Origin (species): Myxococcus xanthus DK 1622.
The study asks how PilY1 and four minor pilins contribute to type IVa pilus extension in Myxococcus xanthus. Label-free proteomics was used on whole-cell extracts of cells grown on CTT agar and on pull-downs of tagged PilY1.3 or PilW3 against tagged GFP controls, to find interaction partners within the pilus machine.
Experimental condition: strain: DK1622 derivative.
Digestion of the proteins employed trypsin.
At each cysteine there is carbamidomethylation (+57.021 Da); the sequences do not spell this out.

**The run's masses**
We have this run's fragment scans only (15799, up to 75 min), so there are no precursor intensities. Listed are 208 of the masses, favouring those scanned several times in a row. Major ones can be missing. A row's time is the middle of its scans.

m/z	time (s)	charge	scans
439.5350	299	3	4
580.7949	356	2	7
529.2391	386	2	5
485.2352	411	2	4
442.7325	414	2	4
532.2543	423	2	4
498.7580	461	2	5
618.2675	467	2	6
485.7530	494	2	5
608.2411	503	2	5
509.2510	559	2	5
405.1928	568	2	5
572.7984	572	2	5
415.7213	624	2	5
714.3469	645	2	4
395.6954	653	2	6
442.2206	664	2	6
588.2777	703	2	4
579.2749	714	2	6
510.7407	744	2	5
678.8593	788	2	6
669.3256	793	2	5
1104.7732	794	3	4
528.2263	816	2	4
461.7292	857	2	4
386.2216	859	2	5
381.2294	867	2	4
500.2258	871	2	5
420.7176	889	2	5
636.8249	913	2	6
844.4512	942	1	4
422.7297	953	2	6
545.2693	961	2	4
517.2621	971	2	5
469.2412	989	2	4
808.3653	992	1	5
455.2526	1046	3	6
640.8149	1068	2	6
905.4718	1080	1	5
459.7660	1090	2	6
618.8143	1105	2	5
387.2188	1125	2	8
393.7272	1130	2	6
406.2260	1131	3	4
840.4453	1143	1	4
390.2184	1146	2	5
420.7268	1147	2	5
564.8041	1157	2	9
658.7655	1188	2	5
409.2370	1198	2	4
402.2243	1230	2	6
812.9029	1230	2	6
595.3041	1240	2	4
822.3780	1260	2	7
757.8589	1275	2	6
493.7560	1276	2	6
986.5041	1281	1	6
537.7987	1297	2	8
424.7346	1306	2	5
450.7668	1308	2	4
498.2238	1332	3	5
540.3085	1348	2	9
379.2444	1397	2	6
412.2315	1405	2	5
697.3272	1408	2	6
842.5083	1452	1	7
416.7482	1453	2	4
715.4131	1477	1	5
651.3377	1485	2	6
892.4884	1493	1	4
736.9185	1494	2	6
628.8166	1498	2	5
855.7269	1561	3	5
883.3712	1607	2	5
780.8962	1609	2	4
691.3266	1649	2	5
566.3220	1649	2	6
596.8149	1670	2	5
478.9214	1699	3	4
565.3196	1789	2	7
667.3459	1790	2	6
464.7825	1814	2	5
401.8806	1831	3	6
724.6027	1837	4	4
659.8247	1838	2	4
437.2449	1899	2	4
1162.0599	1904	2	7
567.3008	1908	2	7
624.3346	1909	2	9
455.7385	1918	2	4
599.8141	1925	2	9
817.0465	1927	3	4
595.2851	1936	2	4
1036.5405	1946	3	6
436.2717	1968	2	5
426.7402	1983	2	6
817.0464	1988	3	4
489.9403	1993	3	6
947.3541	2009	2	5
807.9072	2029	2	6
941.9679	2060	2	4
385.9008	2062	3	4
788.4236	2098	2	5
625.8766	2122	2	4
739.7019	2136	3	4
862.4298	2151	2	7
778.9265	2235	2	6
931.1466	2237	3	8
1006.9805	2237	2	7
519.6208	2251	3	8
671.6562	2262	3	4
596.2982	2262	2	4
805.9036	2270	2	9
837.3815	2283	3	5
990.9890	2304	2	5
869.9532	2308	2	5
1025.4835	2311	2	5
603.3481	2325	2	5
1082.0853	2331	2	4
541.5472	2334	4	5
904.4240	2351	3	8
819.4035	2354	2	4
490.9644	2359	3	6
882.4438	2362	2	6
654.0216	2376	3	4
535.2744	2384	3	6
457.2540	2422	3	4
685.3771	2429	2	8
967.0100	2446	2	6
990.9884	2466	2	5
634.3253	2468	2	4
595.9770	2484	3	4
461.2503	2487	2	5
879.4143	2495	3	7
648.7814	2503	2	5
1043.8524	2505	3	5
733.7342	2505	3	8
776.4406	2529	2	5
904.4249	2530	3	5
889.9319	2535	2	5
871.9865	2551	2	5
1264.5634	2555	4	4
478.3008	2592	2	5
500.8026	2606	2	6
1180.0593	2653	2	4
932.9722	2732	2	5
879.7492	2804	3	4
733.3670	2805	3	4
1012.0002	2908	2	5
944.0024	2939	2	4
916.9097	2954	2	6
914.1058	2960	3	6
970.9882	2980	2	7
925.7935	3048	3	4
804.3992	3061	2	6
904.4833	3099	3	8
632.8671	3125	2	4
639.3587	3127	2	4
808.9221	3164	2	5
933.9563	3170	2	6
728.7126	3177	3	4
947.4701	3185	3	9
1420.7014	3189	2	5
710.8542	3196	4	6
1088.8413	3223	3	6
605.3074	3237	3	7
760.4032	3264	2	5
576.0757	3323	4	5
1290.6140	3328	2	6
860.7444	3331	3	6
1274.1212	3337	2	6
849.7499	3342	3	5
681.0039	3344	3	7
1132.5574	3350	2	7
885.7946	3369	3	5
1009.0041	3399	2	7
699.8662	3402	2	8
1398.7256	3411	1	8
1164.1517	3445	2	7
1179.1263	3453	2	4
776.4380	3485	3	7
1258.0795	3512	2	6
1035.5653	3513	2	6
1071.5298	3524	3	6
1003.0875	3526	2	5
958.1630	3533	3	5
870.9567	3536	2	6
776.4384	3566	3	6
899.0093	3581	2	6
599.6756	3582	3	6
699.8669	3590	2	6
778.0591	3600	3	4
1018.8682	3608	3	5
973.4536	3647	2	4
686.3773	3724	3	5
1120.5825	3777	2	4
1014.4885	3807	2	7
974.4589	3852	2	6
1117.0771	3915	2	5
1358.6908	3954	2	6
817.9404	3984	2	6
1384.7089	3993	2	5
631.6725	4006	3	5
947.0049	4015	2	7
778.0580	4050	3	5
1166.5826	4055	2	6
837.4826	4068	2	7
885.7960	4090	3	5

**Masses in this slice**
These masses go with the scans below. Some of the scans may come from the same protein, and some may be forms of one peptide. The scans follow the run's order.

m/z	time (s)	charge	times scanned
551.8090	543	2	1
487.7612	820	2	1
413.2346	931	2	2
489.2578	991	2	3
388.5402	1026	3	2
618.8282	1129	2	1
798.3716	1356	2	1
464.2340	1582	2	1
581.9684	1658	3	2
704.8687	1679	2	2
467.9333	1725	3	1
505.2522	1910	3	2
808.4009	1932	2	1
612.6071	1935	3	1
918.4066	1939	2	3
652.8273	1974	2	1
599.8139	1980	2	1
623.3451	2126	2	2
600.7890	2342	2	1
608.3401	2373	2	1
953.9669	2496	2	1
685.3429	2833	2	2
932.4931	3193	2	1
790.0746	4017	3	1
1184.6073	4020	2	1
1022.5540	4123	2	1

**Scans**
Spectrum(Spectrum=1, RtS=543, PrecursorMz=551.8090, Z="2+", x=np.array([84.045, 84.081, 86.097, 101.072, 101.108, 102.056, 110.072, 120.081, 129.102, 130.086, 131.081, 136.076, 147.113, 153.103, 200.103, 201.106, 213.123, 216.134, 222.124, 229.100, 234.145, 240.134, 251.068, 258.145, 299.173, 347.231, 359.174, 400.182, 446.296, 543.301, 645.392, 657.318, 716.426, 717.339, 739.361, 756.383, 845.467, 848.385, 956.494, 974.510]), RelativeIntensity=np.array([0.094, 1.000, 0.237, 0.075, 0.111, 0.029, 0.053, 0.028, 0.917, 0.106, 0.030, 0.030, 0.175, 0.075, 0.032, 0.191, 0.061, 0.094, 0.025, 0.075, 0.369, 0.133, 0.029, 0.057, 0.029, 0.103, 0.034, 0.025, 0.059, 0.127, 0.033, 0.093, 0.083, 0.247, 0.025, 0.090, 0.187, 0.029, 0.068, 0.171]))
Top hit: KEEAAQVLSK
Confidence: 99%
From: Uncharacterized protein (MXAN_3767, Q1D5X4)
Identified fragments: 84.05 is Imm-E-H2O, 84.08 is Imm-K-NH3, 86.10 is Imm-L/I, 101.07 is Imm-Q, 101.11 is a1, 102.06 is Imm-E, 129.10 is y1-H2O, 130.09 is y1-NH3, 147.11 is y1, 200.10 is int AQ, 216.13 is y2-H2O, 234.15 is y2, 240.13 is b2-H2O, 258.15 is b2, 299.17 is int AQV, 347.23 is y3, 400.18 is int EAAQ, 446.30 is y4, 543.30 is prec-NH3++, 645.39 is y6, 657.32 is b6, 716.43 is y7, 739.36 is b7-NH3, 756.38 is b7, 845.47 is y8, 956.49 is b9, 974.51 is y9

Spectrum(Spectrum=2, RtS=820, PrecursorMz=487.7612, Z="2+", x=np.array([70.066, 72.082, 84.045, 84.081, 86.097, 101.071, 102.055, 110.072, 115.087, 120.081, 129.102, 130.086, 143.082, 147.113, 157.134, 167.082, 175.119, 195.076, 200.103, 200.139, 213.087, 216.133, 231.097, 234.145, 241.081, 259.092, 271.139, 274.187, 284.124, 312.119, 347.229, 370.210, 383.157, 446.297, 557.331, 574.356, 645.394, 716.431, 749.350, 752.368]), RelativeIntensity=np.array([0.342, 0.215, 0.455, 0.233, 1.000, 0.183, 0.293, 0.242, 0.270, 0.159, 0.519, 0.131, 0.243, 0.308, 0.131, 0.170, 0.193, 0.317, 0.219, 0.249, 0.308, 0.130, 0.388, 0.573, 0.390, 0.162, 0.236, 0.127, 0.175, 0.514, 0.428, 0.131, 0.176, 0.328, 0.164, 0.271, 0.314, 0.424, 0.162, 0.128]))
Against scan 1, the neutral mass is about 128.10 Da lighter. Recurring here: scan 1's y1, y2, y3, y4, y6 and y7.
Top hit: EEAAQVLSK
Confidence: 99%
From: Uncharacterized protein (MXAN_3767, Q1D5X4)
Identified fragments: 72.08 is Imm-V, 84.05 is Imm-E-H2O, 84.08 is Imm-K-NH3, 86.10 is Imm-L/I, 101.07 is Imm-Q, 102.06 is a1, 115.09 is int AA-CO, 129.10 is y1-H2O, 130.09 is y1-NH3, 143.08 is int AA, 147.11 is y1, 200.10 is int AQ, 216.13 is y2-H2O, 231.10 is a2, 234.15 is y2, 241.08 is b2-H2O, 259.09 is b2, 271.14 is int AAQ, 312.12 is b3-H2O, 347.23 is y3, 370.21 is int AAQV, 383.16 is b4-H2O, 446.30 is y4, 557.33 is y5-NH3, 574.36 is y5, 645.39 is y6, 716.43 is y7

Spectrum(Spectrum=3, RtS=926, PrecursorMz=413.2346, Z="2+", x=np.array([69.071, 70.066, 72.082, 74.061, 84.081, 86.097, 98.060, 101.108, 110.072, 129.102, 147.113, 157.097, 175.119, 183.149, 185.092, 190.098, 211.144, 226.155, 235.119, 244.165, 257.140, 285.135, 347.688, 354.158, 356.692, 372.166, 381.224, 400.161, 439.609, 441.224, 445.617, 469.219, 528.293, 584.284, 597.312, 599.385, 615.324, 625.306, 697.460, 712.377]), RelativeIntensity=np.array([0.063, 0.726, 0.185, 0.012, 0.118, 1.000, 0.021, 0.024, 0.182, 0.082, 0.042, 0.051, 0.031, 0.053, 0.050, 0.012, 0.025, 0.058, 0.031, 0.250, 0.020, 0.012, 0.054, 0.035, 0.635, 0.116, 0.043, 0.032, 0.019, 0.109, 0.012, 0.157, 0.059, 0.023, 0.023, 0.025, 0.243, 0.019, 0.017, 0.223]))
Top hit: IPSFHPK
Confidence: 99%
From: TonB-dependent receptor (MXAN_4746, Q1D365)
Identified fragments: 70.07 is Imm-P, 84.08 is Imm-K-NH3, 86.10 is Imm-L/I, 101.11 is Imm-K, 110.07 is Imm-H, 129.10 is y1-H2O, 147.11 is y1, 157.10 is int PS-CO, 183.15 is a2, 185.09 is int PS, 211.14 is b2, 226.16 is y2-H2O, 235.12 is int HP, 244.17 is y2, 257.14 is int FH-CO, 285.14 is int FH, 347.69 is y6-H2O++, 354.16 is int SFH-H2O, 356.69 is y6++, 372.17 is int SFH, 381.22 is y3, 469.22 is int PSFH, 528.29 is y4, 597.31 is y5-H2O, 615.32 is y5, 712.38 is y6

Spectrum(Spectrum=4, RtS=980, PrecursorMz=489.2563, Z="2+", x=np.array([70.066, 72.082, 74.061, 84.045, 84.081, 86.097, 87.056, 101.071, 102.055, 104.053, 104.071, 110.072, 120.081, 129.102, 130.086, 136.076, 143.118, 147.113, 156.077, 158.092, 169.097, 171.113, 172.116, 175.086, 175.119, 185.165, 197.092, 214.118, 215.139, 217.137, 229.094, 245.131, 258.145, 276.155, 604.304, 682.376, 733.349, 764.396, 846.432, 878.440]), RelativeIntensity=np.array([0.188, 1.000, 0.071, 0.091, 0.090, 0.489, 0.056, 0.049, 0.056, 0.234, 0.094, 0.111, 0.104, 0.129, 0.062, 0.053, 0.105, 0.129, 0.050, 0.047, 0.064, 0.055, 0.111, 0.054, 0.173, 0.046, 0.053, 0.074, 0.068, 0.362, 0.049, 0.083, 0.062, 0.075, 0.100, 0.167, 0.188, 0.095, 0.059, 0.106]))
Top hit: VNNNFIEK
Confidence: 99%
From: Uncharacterized protein (MXAN_4448, Q1D404)
Identified fragments: 72.08 is Imm-V, 84.05 is Imm-E-H2O, 84.08 is Imm-K-NH3, 86.10 is Imm-L/I, 87.06 is Imm-N, 102.06 is Imm-E, 120.08 is Imm-F, 129.10 is y1-H2O, 130.09 is y1-NH3, 147.11 is y1, 197.09 is b2-NH3, 214.12 is b2, 229.09 is int NN, 258.15 is y2-H2O, 276.16 is y2, 764.40 is y6, 878.44 is y7

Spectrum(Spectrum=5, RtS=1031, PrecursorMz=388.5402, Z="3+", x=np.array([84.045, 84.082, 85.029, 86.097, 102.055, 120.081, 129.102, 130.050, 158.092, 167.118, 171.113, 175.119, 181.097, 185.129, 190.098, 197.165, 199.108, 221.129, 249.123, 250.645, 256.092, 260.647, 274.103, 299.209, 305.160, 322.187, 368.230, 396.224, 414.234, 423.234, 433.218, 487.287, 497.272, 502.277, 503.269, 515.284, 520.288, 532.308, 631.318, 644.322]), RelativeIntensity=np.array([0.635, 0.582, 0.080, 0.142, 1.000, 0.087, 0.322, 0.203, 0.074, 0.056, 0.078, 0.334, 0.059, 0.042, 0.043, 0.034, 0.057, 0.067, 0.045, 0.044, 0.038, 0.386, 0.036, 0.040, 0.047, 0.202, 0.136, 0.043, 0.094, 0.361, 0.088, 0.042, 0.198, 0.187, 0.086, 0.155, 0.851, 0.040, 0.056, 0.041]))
Top hit: KLGDTEPTFR
Confidence: 50%
Close rivals: KIGDTEPTFR - 50%
From: TonB-dependent receptor (MXAN_4746, Q1D365)
Identified fragments for the leading candidate: 84.05 is Imm-E-H2O, 84.08 is Imm-K-NH3, 86.10 is Imm-L/I, 102.06 is Imm-E, 120.08 is Imm-F, 158.09 is y1-NH3, 171.11 is int LG, 175.12 is y1, 199.11 is b4-NH3++, 221.13 is int TF-CO, 249.12 is int TF, 256.09 is int GDT-H2O, 260.65 is y4++, 274.10 is int GDT, 299.21 is b3, 305.16 is y2-NH3, 322.19 is y2, 396.22 is b4-H2O, 414.23 is b4, 423.23 is y3, 487.29 is a5, 497.27 is b5-H2O, 502.28 is y4-H2O, 515.28 is b5, 520.29 is y4, 631.32 is y5-H2O, 644.32 is b6

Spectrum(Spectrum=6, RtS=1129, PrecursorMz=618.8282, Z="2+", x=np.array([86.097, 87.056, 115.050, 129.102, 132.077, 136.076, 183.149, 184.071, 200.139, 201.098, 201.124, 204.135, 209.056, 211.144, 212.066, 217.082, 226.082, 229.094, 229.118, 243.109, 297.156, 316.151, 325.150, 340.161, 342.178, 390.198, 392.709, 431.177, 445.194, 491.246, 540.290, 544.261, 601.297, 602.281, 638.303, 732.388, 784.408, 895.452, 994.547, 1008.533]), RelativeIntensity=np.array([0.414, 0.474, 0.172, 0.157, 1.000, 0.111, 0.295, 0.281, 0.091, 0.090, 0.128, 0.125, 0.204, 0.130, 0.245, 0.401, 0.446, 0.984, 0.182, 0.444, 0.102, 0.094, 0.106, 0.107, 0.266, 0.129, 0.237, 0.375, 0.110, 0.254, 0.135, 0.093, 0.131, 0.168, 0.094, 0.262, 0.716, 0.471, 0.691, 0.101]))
Top hit: NQPLPFHANAK
Confidence: 90%
From: DSBA-like thioredoxin domain protein (MXAN_3206, Q1D7G6)
Identified fragments: 86.10 is Imm-L/I, 87.06 is a1, 129.10 is y1-H2O, 200.14 is y2-H2O, 201.12 is y2-NH3, 226.08 is b2-NH3, 243.11 is b2, 340.16 is b3, 392.71 is y7++, 540.29 is y5, 638.30 is int PFHANA, 784.41 is y7, 994.55 is y9
Looks chimeric with: NNIYIQTGEGK (2+), giving 204.14 is y2, 229.09 is b2, 342.18 is b3, 390.20 is y4, 491.25 is y5, 732.39 is y7, 895.45 is y8, 1008.53 is y9

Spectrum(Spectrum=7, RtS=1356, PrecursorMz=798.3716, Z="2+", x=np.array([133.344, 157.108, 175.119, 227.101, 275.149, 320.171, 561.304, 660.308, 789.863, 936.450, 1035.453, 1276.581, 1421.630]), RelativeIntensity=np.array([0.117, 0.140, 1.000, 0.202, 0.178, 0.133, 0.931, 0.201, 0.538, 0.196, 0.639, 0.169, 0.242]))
Top hit: RYPGGEPYDLASDR
Confidence: 90%
From: Thioredoxin family protein (MXAN_1913, Q1DB16)
Identified fragments: 157.11 is y1-H2O, 175.12 is y1, 227.10 is int EP, 320.17 is b2, 561.30 is y5, 660.31 is b6, 789.86 is prec-NH3++, 936.45 is y8, 1035.45 is b9, 1276.58 is y12, 1421.63 is b13

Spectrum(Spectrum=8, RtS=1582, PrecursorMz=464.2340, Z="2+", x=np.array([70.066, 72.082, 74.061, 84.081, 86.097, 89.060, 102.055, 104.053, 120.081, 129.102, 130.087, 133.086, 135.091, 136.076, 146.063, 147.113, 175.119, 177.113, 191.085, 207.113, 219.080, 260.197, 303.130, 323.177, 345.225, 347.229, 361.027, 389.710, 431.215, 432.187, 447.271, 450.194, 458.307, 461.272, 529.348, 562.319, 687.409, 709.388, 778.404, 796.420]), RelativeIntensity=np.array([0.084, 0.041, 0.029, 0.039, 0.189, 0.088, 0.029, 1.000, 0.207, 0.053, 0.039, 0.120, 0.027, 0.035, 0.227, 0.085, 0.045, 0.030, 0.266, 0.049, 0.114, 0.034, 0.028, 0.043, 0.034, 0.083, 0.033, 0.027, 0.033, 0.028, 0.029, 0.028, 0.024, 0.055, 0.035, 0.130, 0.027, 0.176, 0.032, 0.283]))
Top hit: MSFTNSLK
Confidence: 99%
From: TonB-dependent receptor (MXAN_4746, Q1D365)
Identified fragments: 74.06 is Imm-T, 84.08 is Imm-K-NH3, 86.10 is Imm-L/I, 104.05 is Imm-M, 120.08 is Imm-F, 129.10 is y1-H2O, 130.09 is y1-NH3, 147.11 is y1, 191.09 is a2, 219.08 is b2, 260.20 is y2, 303.13 is int TNS, 347.23 is y3, 389.71 is y7-H2O++, 461.27 is y4, 562.32 is y5, 709.39 is y6, 778.40 is y7-H2O, 796.42 is y7

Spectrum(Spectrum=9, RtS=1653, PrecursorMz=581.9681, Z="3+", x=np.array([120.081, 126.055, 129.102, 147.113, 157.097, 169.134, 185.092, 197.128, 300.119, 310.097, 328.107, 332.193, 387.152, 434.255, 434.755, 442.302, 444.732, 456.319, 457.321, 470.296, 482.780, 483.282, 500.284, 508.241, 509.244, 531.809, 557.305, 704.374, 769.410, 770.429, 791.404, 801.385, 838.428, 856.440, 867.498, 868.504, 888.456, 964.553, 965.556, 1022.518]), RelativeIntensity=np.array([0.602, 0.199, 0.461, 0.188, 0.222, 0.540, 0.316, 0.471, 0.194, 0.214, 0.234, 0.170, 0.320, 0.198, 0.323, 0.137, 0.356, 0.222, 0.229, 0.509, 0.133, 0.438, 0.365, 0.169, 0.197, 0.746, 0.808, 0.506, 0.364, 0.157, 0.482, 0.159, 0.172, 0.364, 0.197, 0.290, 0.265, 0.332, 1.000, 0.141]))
Top hit: KVEIPSDSPSFGPANAK
Confidence: 99%
From: DSBA-like thioredoxin domain protein (MXAN_3206, Q1D7G6)
Identified fragments: 120.08 is Imm-F, 129.10 is y1-H2O, 147.11 is y1, 300.12 is int PSD, 332.19 is y3, 387.15 is int PSDS, 442.30 is a4, 444.73 is y9++, 470.30 is b4, 500.28 is y5, 557.31 is y6, 704.37 is y7, 769.41 is b7, 791.40 is y8, 838.43 is b8-H2O, 856.44 is b8, 888.46 is y9, 1022.52 is b10-H2O

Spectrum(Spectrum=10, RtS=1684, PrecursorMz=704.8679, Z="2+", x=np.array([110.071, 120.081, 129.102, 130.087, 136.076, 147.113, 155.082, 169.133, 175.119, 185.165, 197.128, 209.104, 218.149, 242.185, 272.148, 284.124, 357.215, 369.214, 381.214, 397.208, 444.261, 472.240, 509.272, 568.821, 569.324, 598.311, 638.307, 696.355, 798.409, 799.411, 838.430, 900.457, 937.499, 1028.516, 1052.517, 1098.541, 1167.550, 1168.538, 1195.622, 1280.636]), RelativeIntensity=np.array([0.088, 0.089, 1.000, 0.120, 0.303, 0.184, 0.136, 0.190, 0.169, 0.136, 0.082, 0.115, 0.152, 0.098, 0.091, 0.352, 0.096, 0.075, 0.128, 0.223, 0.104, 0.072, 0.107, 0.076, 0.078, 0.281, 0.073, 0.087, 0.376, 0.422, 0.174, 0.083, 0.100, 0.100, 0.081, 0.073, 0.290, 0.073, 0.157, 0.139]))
Top hit: KLDDVSLEQYAK
Confidence: 99%
From: DSBA-like thioredoxin domain protein (MXAN_3206, Q1D7G6)
Identified fragments: 129.10 is y1-H2O, 130.09 is y1-NH3, 136.08 is Imm-Y, 147.11 is y1, 218.15 is y2, 242.19 is b2, 357.22 is b3, 381.21 is y3, 472.24 is b4, 509.27 is y4, 638.31 is y5, 696.36 is prec-NH3++, 838.43 is y7, 900.46 is b8, 937.50 is y8, 1028.52 is b9, 1052.52 is y9, 1167.55 is y10, 1280.64 is y11

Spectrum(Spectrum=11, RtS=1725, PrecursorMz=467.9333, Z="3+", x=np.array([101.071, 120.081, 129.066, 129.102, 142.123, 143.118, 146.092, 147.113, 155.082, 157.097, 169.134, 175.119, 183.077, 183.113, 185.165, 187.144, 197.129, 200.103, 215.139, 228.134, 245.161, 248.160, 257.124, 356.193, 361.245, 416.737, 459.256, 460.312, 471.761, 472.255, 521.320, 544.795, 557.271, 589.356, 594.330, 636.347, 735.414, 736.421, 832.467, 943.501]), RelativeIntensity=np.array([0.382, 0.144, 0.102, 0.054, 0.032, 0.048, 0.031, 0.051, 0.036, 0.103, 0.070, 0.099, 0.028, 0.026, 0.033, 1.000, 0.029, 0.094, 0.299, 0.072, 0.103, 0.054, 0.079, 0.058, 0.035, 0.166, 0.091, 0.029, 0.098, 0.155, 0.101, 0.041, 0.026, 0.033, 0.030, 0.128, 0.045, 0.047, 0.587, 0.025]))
Top hit: TLVGAQPVDAFKR
Confidence: 99%
From: DSBA-like thioredoxin domain protein (MXAN_3206, Q1D7G6)
Identified fragments: 101.07 is Imm-Q, 120.08 is Imm-F, 129.07 is int GA, 129.10 is int VG-CO, 157.10 is int VG, 175.12 is y1, 187.14 is a2, 197.13 is b2-H2O, 215.14 is b2, 228.13 is int VGA, 257.12 is int GAQ, 356.19 is int VGAQ, 416.74 is y7++, 471.76 is y8-H2O++, 472.26 is y8-NH3++, 521.32 is y4, 544.80 is y10++, 594.33 is y11++, 636.35 is y5, 735.41 is y6, 832.47 is y7, 943.50 is y8-NH3
Looks chimeric with: QAFEVLTK (2+), giving 147.11 is y1, 200.10 is b2, 248.16 is y2, 361.25 is y3, 460.31 is y4, 589.36 is y5, 736.42 is y6

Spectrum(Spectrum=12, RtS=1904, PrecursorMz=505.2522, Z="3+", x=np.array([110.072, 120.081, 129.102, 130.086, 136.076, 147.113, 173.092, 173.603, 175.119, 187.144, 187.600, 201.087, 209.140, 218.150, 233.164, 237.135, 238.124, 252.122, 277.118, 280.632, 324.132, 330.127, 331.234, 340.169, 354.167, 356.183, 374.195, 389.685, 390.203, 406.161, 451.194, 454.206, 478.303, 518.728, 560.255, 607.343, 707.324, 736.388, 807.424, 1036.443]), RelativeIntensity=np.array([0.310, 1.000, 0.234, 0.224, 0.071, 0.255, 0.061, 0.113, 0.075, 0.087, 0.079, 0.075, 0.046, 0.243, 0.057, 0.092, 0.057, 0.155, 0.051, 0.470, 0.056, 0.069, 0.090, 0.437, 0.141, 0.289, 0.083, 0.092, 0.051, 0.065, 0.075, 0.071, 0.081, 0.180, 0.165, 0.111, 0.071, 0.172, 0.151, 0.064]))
Top hit: HVHEGFAEEFLAK
Confidence: 99%
From: Thioredoxin family protein (MXAN_1913, Q1DB16)
Identified fragments: 110.07 is Imm-H, 120.08 is Imm-F, 129.10 is y1-H2O, 130.09 is y1-NH3, 147.11 is y1, 173.09 is int AE-CO, 187.60 is b3++, 201.09 is int AE, 209.14 is a2, 218.15 is y2, 237.14 is b2, 252.12 is b4++, 277.12 is int EF, 280.63 is b5++, 324.13 is int HEG, 330.13 is int AEE, 331.23 is y3, 354.17 is b6++, 356.18 is b3-H2O, 374.20 is b3, 389.69 is b7++, 390.20 is int EFL, 406.16 is int EEF, 454.21 is b8++, 478.30 is y4, 518.73 is b9++, 560.26 is b5, 607.34 is y5, 707.32 is b6, 736.39 is y6, 807.42 is y7, 1036.44 is b9

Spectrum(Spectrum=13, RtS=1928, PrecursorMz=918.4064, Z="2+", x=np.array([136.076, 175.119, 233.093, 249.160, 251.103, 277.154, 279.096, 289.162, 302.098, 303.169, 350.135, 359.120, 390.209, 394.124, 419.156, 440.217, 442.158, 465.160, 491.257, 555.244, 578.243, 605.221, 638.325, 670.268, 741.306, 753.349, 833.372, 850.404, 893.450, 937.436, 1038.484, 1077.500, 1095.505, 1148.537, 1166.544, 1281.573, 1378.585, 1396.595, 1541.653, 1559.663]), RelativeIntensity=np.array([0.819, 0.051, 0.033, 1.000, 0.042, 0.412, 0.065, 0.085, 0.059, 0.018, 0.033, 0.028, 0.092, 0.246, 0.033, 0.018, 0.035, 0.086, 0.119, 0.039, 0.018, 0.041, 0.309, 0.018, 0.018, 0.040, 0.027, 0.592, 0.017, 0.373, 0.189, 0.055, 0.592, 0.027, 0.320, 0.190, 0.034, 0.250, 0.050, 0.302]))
Top hit: YIYDDAGTSPDFTTGGR
Confidence: 99%
From: TonB-dependent receptor (MXAN_4746, Q1D365)
Identified fragments: 136.08 is Imm-Y, 175.12 is y1, 249.16 is a2, 251.10 is int YD-CO, 277.15 is b2, 279.10 is int YD, 289.16 is y3, 302.10 is int DDA, 359.12 is int DDAG, 390.21 is y4, 394.12 is int YDD, 440.22 is b3, 465.16 is int YDDA, 491.26 is y5, 555.24 is b4, 638.33 is y6, 670.27 is b5, 741.31 is b6, 753.35 is y7, 833.37 is y8-NH3, 850.40 is y8, 937.44 is y9, 1038.48 is y10, 1077.50 is y11-H2O, 1095.51 is y11, 1148.54 is y12-H2O, 1166.54 is y12, 1281.57 is y13, 1378.59 is y14-H2O, 1396.60 is y14, 1541.65 is y15-H2O, 1559.66 is y15

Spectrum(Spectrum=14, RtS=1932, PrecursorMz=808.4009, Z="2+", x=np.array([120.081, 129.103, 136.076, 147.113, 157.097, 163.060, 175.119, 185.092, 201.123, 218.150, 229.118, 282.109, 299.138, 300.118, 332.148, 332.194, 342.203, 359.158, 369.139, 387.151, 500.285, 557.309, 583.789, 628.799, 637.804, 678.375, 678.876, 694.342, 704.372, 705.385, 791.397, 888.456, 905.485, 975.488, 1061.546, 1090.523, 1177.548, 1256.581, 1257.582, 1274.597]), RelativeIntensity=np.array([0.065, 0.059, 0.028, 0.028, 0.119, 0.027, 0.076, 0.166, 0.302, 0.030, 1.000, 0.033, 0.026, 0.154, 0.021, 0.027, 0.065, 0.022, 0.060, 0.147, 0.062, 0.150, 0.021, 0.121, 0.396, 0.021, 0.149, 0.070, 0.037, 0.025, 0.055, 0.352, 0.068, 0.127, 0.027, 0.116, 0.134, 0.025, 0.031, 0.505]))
Against scan 9, the neutral mass is about 128.10 Da lighter. The peaks in common include that scan's y1, y3, y5, y6, y7, y8 and y9. Moved by the same mass: that scan's b4 to 342.20 (b3 here).
Top hit: VEIPSDSPSFGPANAK
Confidence: 99%
From: DSBA-like thioredoxin domain protein (MXAN_3206, Q1D7G6)
Identified fragments: 120.08 is Imm-F, 129.10 is y1-H2O, 147.11 is y1, 157.10 is int PS-CO, 185.09 is int PS, 201.12 is a2, 218.15 is y2, 229.12 is b2, 282.11 is int PSD-H2O, 300.12 is int PSD, 332.19 is y3, 342.20 is b3, 387.15 is int PSDS, 500.29 is y5, 557.31 is y6, 628.80 is y13-H2O++, 637.80 is y13++, 694.34 is y14++, 704.37 is y7, 791.40 is y8, 888.46 is y9, 975.49 is y10, 1090.52 is y11, 1177.55 is y12, 1256.58 is y13-H2O, 1257.58 is y13-NH3, 1274.60 is y13

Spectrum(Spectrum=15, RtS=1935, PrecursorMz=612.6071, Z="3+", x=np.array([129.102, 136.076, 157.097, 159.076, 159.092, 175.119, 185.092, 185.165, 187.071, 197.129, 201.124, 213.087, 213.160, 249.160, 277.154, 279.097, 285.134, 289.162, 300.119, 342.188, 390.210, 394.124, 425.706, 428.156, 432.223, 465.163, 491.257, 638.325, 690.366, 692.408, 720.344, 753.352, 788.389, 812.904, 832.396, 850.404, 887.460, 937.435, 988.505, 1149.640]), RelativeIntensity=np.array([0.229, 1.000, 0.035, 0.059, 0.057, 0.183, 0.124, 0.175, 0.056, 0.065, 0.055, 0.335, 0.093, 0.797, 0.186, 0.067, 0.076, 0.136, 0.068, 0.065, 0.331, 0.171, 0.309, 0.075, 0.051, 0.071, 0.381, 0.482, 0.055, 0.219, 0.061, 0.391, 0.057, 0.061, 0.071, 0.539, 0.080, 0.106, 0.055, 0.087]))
Same neutral mass as scan 13, at another charge and at about the same time. The peaks in common include that scan's y1, y3, y4, y5, y6, y7, y8 and y9.
Top hit: YIYDDAGTSPDFTTGGR
Confidence: 99%
From: TonB-dependent receptor (MXAN_4746, Q1D365)
Identified fragments: 136.08 is Imm-Y, 157.10 is int SP-CO, 159.08 is int GT, 175.12 is y1, 185.09 is int SP, 187.07 is int DA, 213.09 is int PD, 249.16 is a2, 277.15 is b2, 279.10 is int YD, 289.16 is y3, 300.12 is int SPD, 390.21 is y4, 394.12 is int YDD, 425.71 is y8++, 465.16 is int YDDA, 491.26 is y5, 638.33 is y6, 753.35 is y7, 832.40 is y8-H2O, 850.40 is y8, 937.44 is y9

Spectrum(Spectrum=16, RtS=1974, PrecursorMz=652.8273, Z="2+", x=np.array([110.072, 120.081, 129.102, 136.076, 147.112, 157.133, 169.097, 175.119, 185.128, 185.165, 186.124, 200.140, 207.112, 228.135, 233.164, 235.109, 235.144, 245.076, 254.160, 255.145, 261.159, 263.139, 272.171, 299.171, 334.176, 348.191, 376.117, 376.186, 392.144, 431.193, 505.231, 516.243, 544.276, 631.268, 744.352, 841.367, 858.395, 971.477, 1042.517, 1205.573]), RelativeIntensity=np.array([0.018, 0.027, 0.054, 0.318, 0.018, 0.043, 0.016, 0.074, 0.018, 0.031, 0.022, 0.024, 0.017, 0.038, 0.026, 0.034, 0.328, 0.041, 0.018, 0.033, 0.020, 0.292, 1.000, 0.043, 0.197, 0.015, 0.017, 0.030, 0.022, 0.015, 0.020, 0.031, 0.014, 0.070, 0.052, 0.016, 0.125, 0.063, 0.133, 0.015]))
Top hit: VYALNIDEDPR
Confidence: 99%
From: Thioredoxin family protein (MXAN_1913, Q1DB16)
Identified fragments: 136.08 is Imm-Y, 157.13 is int AL-CO, 175.12 is y1, 185.13 is int AL, 200.14 is int LN-CO, 207.11 is int YA-CO, 228.14 is int LN, 235.11 is int YA, 235.14 is a2, 245.08 is int DE, 254.16 is y2-H2O, 255.15 is y2-NH3, 263.14 is b2, 272.17 is y2, 299.17 is int ALN, 334.18 is b3, 348.19 is int YAL, 516.24 is y4, 544.28 is b5-NH3, 631.27 is y5, 744.35 is y6, 841.37 is y7-NH3, 858.40 is y7, 971.48 is y8, 1042.52 is y9, 1205.57 is y10

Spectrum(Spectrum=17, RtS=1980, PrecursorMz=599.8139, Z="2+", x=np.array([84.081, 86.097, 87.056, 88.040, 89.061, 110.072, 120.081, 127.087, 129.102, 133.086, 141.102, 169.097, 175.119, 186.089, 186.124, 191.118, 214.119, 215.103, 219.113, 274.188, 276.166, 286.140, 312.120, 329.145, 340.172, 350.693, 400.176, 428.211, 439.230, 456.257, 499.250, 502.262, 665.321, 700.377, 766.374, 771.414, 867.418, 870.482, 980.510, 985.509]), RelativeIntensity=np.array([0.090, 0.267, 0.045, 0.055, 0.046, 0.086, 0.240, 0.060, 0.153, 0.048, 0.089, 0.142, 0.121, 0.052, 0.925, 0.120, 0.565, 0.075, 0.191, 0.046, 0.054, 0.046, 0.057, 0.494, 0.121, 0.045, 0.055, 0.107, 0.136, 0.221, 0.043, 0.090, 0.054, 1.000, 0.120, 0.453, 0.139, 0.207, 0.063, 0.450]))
Top hit: NVDVAPFPPSR
Confidence: 99%
From: TonB-dependent receptor (MXAN_4746, Q1D365)
Identified fragments: 87.06 is a1, 88.04 is Imm-D, 120.08 is Imm-F, 141.10 is int AP-CO, 169.10 is int AP, 175.12 is y1, 186.12 is a2, 214.12 is b2, 215.10 is int VD, 286.14 is int DVA, 312.12 is b3-NH3, 329.15 is b3, 350.69 is y6++, 428.21 is b4, 439.23 is y4-NH3, 456.26 is y4, 499.25 is b5, 700.38 is y6, 771.41 is y7, 870.48 is y8, 985.51 is y9
Looks chimeric with: FALTTYPETR (2+), giving 219.11 is b2, 276.17 is y2, 502.26 is y4, 665.32 is y5, 766.37 is y6, 867.42 is y7, 980.51 is y8

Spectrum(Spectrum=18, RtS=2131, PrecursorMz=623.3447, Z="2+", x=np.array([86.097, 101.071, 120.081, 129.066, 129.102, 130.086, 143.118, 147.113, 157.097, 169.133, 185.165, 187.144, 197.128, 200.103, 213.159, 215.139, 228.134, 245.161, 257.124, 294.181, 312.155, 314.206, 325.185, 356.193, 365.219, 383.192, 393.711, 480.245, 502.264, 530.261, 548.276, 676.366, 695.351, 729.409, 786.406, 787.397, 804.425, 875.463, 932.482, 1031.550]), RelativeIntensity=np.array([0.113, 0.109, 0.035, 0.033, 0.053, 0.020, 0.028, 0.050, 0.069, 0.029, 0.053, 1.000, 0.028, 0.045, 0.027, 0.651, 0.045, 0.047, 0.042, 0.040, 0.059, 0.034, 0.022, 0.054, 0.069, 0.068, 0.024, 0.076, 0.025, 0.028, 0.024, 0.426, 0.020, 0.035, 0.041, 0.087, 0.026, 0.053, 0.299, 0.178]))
Compared with scan 11, this peptide measures about 156.10 Da lighter. Recurring here: that scan's b2. Shifted by that mass: scan 11's y4 to 365.22 (y3 here), y5 to 480.25 (y4 here), y7 to 676.37 (y6 here).
Top hit: TLVGAQPVDAFK
Confidence: 99%
From: DSBA-like thioredoxin domain protein (MXAN_3206, Q1D7G6)
Identified fragments: 86.10 is Imm-L/I, 101.07 is Imm-Q, 120.08 is Imm-F, 129.07 is int GA, 129.10 is y1-H2O, 130.09 is y1-NH3, 147.11 is y1, 157.10 is int VG, 185.17 is int LV-CO, 187.14 is a2, 197.13 is b2-H2O, 200.10 is int AQ, 213.16 is int LV, 215.14 is b2, 228.13 is int VGA, 257.12 is int GAQ, 294.18 is y2, 312.16 is int PVD, 314.21 is b3, 325.19 is int QPV, 356.19 is int VGAQ, 365.22 is y3, 383.19 is int PVDA, 393.71 is y7-H2O++, 480.25 is y4, 530.26 is int PVDAF, 676.37 is y6, 787.40 is y7-NH3, 804.43 is y7, 875.46 is y8, 932.48 is y9, 1031.55 is y10

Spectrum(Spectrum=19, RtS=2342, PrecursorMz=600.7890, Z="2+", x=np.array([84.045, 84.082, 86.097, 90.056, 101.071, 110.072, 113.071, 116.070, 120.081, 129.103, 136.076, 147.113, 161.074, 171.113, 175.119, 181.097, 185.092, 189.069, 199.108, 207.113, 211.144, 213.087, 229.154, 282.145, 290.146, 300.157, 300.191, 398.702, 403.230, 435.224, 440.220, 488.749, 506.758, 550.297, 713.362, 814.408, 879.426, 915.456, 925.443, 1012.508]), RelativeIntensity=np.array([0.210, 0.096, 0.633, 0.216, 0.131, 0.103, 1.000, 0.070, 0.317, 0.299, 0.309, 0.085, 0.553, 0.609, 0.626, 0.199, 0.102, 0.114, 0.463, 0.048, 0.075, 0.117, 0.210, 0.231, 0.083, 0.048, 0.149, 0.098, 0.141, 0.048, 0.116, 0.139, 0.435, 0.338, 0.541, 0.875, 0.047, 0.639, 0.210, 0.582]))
Top hit: GMPTTYFIDR
Confidence: 99%
From: Thioredoxin family protein (MXAN_1913, Q1DB16)
Identified fragments: 86.10 is Imm-L/I, 120.08 is Imm-F, 136.08 is Imm-Y, 161.07 is a2, 171.11 is int PT-CO, 175.12 is y1, 181.10 is int PT-H2O, 189.07 is b2, 199.11 is int PT, 282.15 is int PTT-H2O, 290.15 is y2, 300.16 is int PTT, 398.70 is y6-H2O++, 403.23 is y3, 506.76 is y8++, 550.30 is y4, 713.36 is y5, 814.41 is y6, 915.46 is y7, 1012.51 is y8

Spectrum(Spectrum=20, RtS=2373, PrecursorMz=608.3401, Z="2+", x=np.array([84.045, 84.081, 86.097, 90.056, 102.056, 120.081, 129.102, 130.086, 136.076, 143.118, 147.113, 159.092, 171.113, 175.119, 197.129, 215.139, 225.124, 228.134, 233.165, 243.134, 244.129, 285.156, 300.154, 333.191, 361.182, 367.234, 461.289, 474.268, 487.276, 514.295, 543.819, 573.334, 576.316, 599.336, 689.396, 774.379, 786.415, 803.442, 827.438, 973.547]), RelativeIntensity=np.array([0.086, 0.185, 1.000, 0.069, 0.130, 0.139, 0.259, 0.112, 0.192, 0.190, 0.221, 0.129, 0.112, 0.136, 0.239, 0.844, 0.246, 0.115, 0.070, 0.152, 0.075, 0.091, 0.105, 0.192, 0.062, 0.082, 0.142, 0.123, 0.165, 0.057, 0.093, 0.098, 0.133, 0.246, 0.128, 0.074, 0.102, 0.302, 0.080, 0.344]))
Top hit: ELGLNLDKWK
Confidence: 99%
From: DSBA-like thioredoxin domain protein (MXAN_3206, Q1D7G6)
Identified fragments: 84.05 is Imm-E-H2O, 84.08 is Imm-K-NH3, 86.10 is Imm-L/I, 102.06 is a1, 129.10 is y1-H2O, 130.09 is y1-NH3, 143.12 is int LG-CO, 147.11 is y1, 159.09 is Imm-W, 171.11 is int LG, 215.14 is a2, 225.12 is b2-H2O, 228.13 is int LN, 243.13 is b2, 244.13 is int DK, 285.16 is int GLN, 300.15 is b3, 333.19 is y2, 461.29 is y3, 487.28 is y8++, 543.82 is y9++, 576.32 is y4, 599.34 is prec-H2O++, 689.40 is y5, 786.42 is y6-NH3, 803.44 is y6, 973.55 is y8

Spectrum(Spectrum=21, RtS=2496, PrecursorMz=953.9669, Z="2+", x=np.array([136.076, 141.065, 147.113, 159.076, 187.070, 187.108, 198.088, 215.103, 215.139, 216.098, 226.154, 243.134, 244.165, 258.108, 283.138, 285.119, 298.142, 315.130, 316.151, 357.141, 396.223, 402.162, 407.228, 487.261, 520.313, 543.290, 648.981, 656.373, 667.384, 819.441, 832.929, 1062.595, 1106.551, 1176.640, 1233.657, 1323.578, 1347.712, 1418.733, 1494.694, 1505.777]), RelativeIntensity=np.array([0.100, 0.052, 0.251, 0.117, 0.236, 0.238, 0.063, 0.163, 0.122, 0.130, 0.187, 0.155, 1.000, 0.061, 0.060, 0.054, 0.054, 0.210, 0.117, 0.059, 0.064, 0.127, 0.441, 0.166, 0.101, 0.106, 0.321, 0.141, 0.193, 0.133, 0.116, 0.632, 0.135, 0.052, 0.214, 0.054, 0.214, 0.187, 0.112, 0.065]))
Top hit: GEQSSANGNPNALFLYPK
Confidence: 99%
From: TonB-dependent receptor (MXAN_4746, Q1D365)
Identified fragments: 136.08 is Imm-Y, 147.11 is y1, 159.08 is a2, 187.07 is b2, 198.09 is int QS-H2O, 216.10 is int QS, 226.15 is y2-H2O, 244.17 is y2, 258.11 is int EQ, 283.14 is int PNA, 315.13 is b3, 396.22 is int PNAL, 402.16 is b4, 407.23 is y3, 520.31 is y4, 543.29 is int PNALF, 656.37 is int PNALFL, 667.38 is y5, 1062.60 is y9, 1176.64 is y10, 1233.66 is y11, 1347.71 is y12, 1418.73 is y13, 1505.78 is y14

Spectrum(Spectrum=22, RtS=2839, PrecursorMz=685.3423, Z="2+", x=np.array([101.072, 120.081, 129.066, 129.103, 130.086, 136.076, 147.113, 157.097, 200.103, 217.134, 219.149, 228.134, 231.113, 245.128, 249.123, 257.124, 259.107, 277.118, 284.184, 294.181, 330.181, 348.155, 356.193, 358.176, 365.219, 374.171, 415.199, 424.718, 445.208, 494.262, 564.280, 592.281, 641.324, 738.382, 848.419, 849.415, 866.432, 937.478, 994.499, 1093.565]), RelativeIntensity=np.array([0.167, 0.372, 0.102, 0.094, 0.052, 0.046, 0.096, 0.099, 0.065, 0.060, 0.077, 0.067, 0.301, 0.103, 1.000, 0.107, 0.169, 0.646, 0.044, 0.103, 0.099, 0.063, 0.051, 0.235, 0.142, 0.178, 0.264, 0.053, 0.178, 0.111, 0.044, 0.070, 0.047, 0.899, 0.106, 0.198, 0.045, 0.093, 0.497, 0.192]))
Top hit: EFVGAQPFEAFK
Confidence: 99%
From: DSBA-like thioredoxin domain protein (MXAN_3206, Q1D7G6)
Identified fragments: 101.07 is Imm-Q, 120.08 is Imm-F, 129.07 is int GA, 129.10 is y1-H2O, 130.09 is y1-NH3, 147.11 is y1, 157.10 is int VG, 200.10 is int AQ, 217.13 is int PF-CO, 228.13 is int VGA, 245.13 is int PF, 249.12 is a2, 257.12 is int GAQ, 259.11 is b2-H2O, 277.12 is b2, 294.18 is y2, 348.16 is int FEA, 356.19 is int VGAQ, 358.18 is b3-H2O, 365.22 is y3, 374.17 is int PFE, 415.20 is b4-H2O, 424.72 is y7-H2O++, 445.21 is int PFEA, 494.26 is y4, 592.28 is int PFEAF, 641.32 is y5, 738.38 is y6, 849.42 is y7-NH3, 937.48 is y8, 994.50 is y9, 1093.57 is y10

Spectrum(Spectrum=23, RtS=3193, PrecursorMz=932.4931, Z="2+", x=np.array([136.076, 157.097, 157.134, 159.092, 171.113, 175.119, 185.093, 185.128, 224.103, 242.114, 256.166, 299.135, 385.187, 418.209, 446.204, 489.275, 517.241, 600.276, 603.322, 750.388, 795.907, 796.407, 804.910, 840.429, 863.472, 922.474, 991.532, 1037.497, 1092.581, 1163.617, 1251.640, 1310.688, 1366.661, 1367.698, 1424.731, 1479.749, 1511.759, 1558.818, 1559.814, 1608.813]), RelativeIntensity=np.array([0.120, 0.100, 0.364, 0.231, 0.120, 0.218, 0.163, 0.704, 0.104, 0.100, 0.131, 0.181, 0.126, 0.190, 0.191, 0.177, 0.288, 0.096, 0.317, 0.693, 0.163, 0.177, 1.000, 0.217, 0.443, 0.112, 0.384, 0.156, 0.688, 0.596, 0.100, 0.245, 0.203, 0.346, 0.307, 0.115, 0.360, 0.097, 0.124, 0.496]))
Top hit: ALAPSGGFATQIFNGGSLR
Confidence: 99%
From: TonB-dependent receptor (MXAN_4746, Q1D365)
Identified fragments: 157.10 is int PS-CO, 157.13 is a2, 175.12 is y1, 185.09 is int PS, 185.13 is b2, 224.10 is int PSG-H2O, 242.11 is int PSG, 256.17 is b3, 299.14 is int PSGG, 446.20 is int PSGGF, 489.28 is y5, 517.24 is int PSGGFA, 603.32 is y6, 750.39 is y7, 795.91 is y16-H2O++, 796.41 is y16-H2O++ isotope, 804.91 is y16++, 840.43 is y17++, 863.47 is y8, 991.53 is y9, 1092.58 is y10, 1163.62 is y11, 1310.69 is y12, 1367.70 is y13, 1424.73 is y14, 1511.76 is y15, 1608.81 is y16

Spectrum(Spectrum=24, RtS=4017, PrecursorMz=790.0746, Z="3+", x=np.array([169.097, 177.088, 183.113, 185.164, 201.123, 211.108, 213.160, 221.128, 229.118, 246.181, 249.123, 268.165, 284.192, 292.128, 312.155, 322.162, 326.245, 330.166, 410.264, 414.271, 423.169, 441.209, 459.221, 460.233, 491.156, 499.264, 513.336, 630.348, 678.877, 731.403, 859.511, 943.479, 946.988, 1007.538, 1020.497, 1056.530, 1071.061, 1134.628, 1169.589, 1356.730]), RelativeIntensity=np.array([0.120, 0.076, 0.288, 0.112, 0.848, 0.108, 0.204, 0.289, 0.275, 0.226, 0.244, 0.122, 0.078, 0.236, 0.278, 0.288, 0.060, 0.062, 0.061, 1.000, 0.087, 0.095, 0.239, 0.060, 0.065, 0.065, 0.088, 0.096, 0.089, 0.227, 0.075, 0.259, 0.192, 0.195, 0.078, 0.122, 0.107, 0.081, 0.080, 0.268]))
Top hit: EVTFMYQLPKDWVSMVPAVK
Confidence: 90%
From: TonB-dependent receptor (MXAN_4746, Q1D365)
Identified fragments: 169.10 is int PA, 201.12 is a2, 211.11 is b2-H2O, 221.13 is int TF-CO, 229.12 is b2, 246.18 is y2, 249.12 is int TF, 268.17 is int VPA, 292.13 is int YQ, 312.16 is b3-H2O, 330.17 is b3, 414.27 is y4, 423.17 is int MYQ, 459.22 is b4-H2O, 513.34 is y5, 630.35 is y11++, 678.88 is y12++, 731.40 is y7, 1356.73 is y12

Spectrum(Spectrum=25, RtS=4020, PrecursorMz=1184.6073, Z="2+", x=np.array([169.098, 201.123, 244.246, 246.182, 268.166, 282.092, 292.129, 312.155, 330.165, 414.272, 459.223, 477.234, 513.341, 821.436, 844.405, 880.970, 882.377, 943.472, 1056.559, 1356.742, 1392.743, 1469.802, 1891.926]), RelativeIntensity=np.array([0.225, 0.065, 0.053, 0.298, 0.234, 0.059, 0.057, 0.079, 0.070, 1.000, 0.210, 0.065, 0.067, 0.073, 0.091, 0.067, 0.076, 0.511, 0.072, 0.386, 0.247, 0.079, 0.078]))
Same neutral mass as scan 24, in a different charge state and at about the same time. Recurring here: scan 24's b3, y2, y4, y5 and y12.
Top hit: EVTFMYQLPKDWVSMVPAVK
Confidence: 90%
From: TonB-dependent receptor (MXAN_4746, Q1D365)
Identified fragments: 169.10 is int PA, 201.12 is a2, 246.18 is y2, 268.17 is int VPA, 292.13 is int YQ, 312.16 is b3-H2O, 330.17 is b3, 414.27 is y4, 459.22 is b4-H2O, 477.23 is b4, 513.34 is y5, 880.97 is y15++, 882.38 is b7-NH3, 1356.74 is y12, 1469.80 is y13

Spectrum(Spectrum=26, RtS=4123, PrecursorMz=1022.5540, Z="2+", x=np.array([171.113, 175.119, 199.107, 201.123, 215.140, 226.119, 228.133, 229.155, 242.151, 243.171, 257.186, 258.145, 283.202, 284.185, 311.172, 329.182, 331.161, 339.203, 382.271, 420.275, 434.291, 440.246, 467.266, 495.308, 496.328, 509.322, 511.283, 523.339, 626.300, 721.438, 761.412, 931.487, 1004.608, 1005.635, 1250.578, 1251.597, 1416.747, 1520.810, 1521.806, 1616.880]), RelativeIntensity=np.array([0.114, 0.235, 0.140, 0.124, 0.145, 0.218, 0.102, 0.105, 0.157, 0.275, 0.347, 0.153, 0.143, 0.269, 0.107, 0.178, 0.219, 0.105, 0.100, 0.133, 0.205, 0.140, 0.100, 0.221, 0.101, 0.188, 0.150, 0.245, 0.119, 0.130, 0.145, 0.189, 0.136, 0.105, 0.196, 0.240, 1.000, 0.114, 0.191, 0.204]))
Top hit: SLGAVSLPQFLGLLEQSER
Confidence: 90%
From: Conserved domain protein (MXAN_2187, Q1DAB3)
Identified fragments: 175.12 is y1, 201.12 is b2, 228.13 is int GAV, 242.15 is int LGA, 258.15 is b3, 311.17 is b4-H2O, 329.18 is b4, 339.20 is int LPQ, 931.49 is y8, 1416.75 is y12

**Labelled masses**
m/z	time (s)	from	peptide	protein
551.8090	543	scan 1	KEEAAQVLSK	Uncharacterized protein (Q1D5X4)
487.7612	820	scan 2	EEAAQVLSK	Uncharacterized protein (Q1D5X4)
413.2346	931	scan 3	IPSFHPK	TonB-dependent receptor (Q1D365)
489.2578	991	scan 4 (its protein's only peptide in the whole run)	VNNNFIEK	Uncharacterized protein (Q1D404) (rests on one peptide)
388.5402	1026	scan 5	KLGDTEPTFR (I or L uncertain)	TonB-dependent receptor (Q1D365)
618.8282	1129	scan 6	NQPLPFHANAK	DSBA-like thioredoxin domain protein (Q1D7G6)
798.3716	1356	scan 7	RYPGGEPYDLASDR	Thioredoxin family protein (Q1DB16)
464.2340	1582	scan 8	MSFTNSLK	TonB-dependent receptor (Q1D365)
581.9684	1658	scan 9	KVEIPSDSPSFGPANAK	DSBA-like thioredoxin domain protein (Q1D7G6)
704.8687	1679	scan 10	KLDDVSLEQYAK	DSBA-like thioredoxin domain protein (Q1D7G6)
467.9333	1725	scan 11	TLVGAQPVDAFKR	DSBA-like thioredoxin domain protein (Q1D7G6)
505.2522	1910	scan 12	HVHEGFAEEFLAK	Thioredoxin family protein (Q1DB16)
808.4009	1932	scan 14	VEIPSDSPSFGPANAK	DSBA-like thioredoxin domain protein (Q1D7G6)
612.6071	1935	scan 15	YIYDDAGTSPDFTTGGR	TonB-dependent receptor (Q1D365)
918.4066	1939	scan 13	YIYDDAGTSPDFTTGGR	TonB-dependent receptor (Q1D365)
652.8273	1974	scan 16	VYALNIDEDPR	Thioredoxin family protein (Q1DB16)
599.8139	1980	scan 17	NVDVAPFPPSR	TonB-dependent receptor (Q1D365)
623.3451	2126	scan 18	TLVGAQPVDAFK	DSBA-like thioredoxin domain protein (Q1D7G6)
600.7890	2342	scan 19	GMPTTYFIDR	Thioredoxin family protein (Q1DB16)
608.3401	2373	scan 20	ELGLNLDKWK	DSBA-like thioredoxin domain protein (Q1D7G6)
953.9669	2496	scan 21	GEQSSANGNPNALFLYPK	TonB-dependent receptor (Q1D365)
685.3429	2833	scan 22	EFVGAQPFEAFK	DSBA-like thioredoxin domain protein (Q1D7G6)
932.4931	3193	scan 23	ALAPSGGFATQIFNGGSLR	TonB-dependent receptor (Q1D365)
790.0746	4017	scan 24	EVTFMYQLPKDWVSMVPAVK	TonB-dependent receptor (Q1D365)
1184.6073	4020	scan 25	EVTFMYQLPKDWVSMVPAVK	TonB-dependent receptor (Q1D365)
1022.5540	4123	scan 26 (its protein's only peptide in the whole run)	SLGAVSLPQFLGLLEQSER	Conserved domain protein (Q1DAB3) (rests on one peptide)

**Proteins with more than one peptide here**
- Scans 1 and 2: 2 peptides of Uncharacterized protein (MXAN_3767, Q1D5X4). These scans cover residues 215-224 of its 267 residues.
- Scans 3, 5, 8, 13, 15, 17, 21, 23, 24 and 25: 8 peptides of TonB-dependent receptor (MXAN_4746, Q1D365). These scans cover residues 585-602, 609-615, 704-722, 801-818, 842-858, 882-901 and 936-946 of its 956 residues.
- Scans 6, 9, 10, 11, 14, 18, 20 and 22: 8 peptides of DSBA-like thioredoxin domain protein (MXAN_3206, Q1D7G6). These scans cover residues 43-64, 161-177, 310-321, 427-437 and 522-534 of its 551 residues.
- Scans 7, 12, 16 and 19: 4 peptides of Thioredoxin family protein (MXAN_1913, Q1DB16). These scans cover residues 3-16, 53-63, 95-104 and 110-122 of its 136 residues.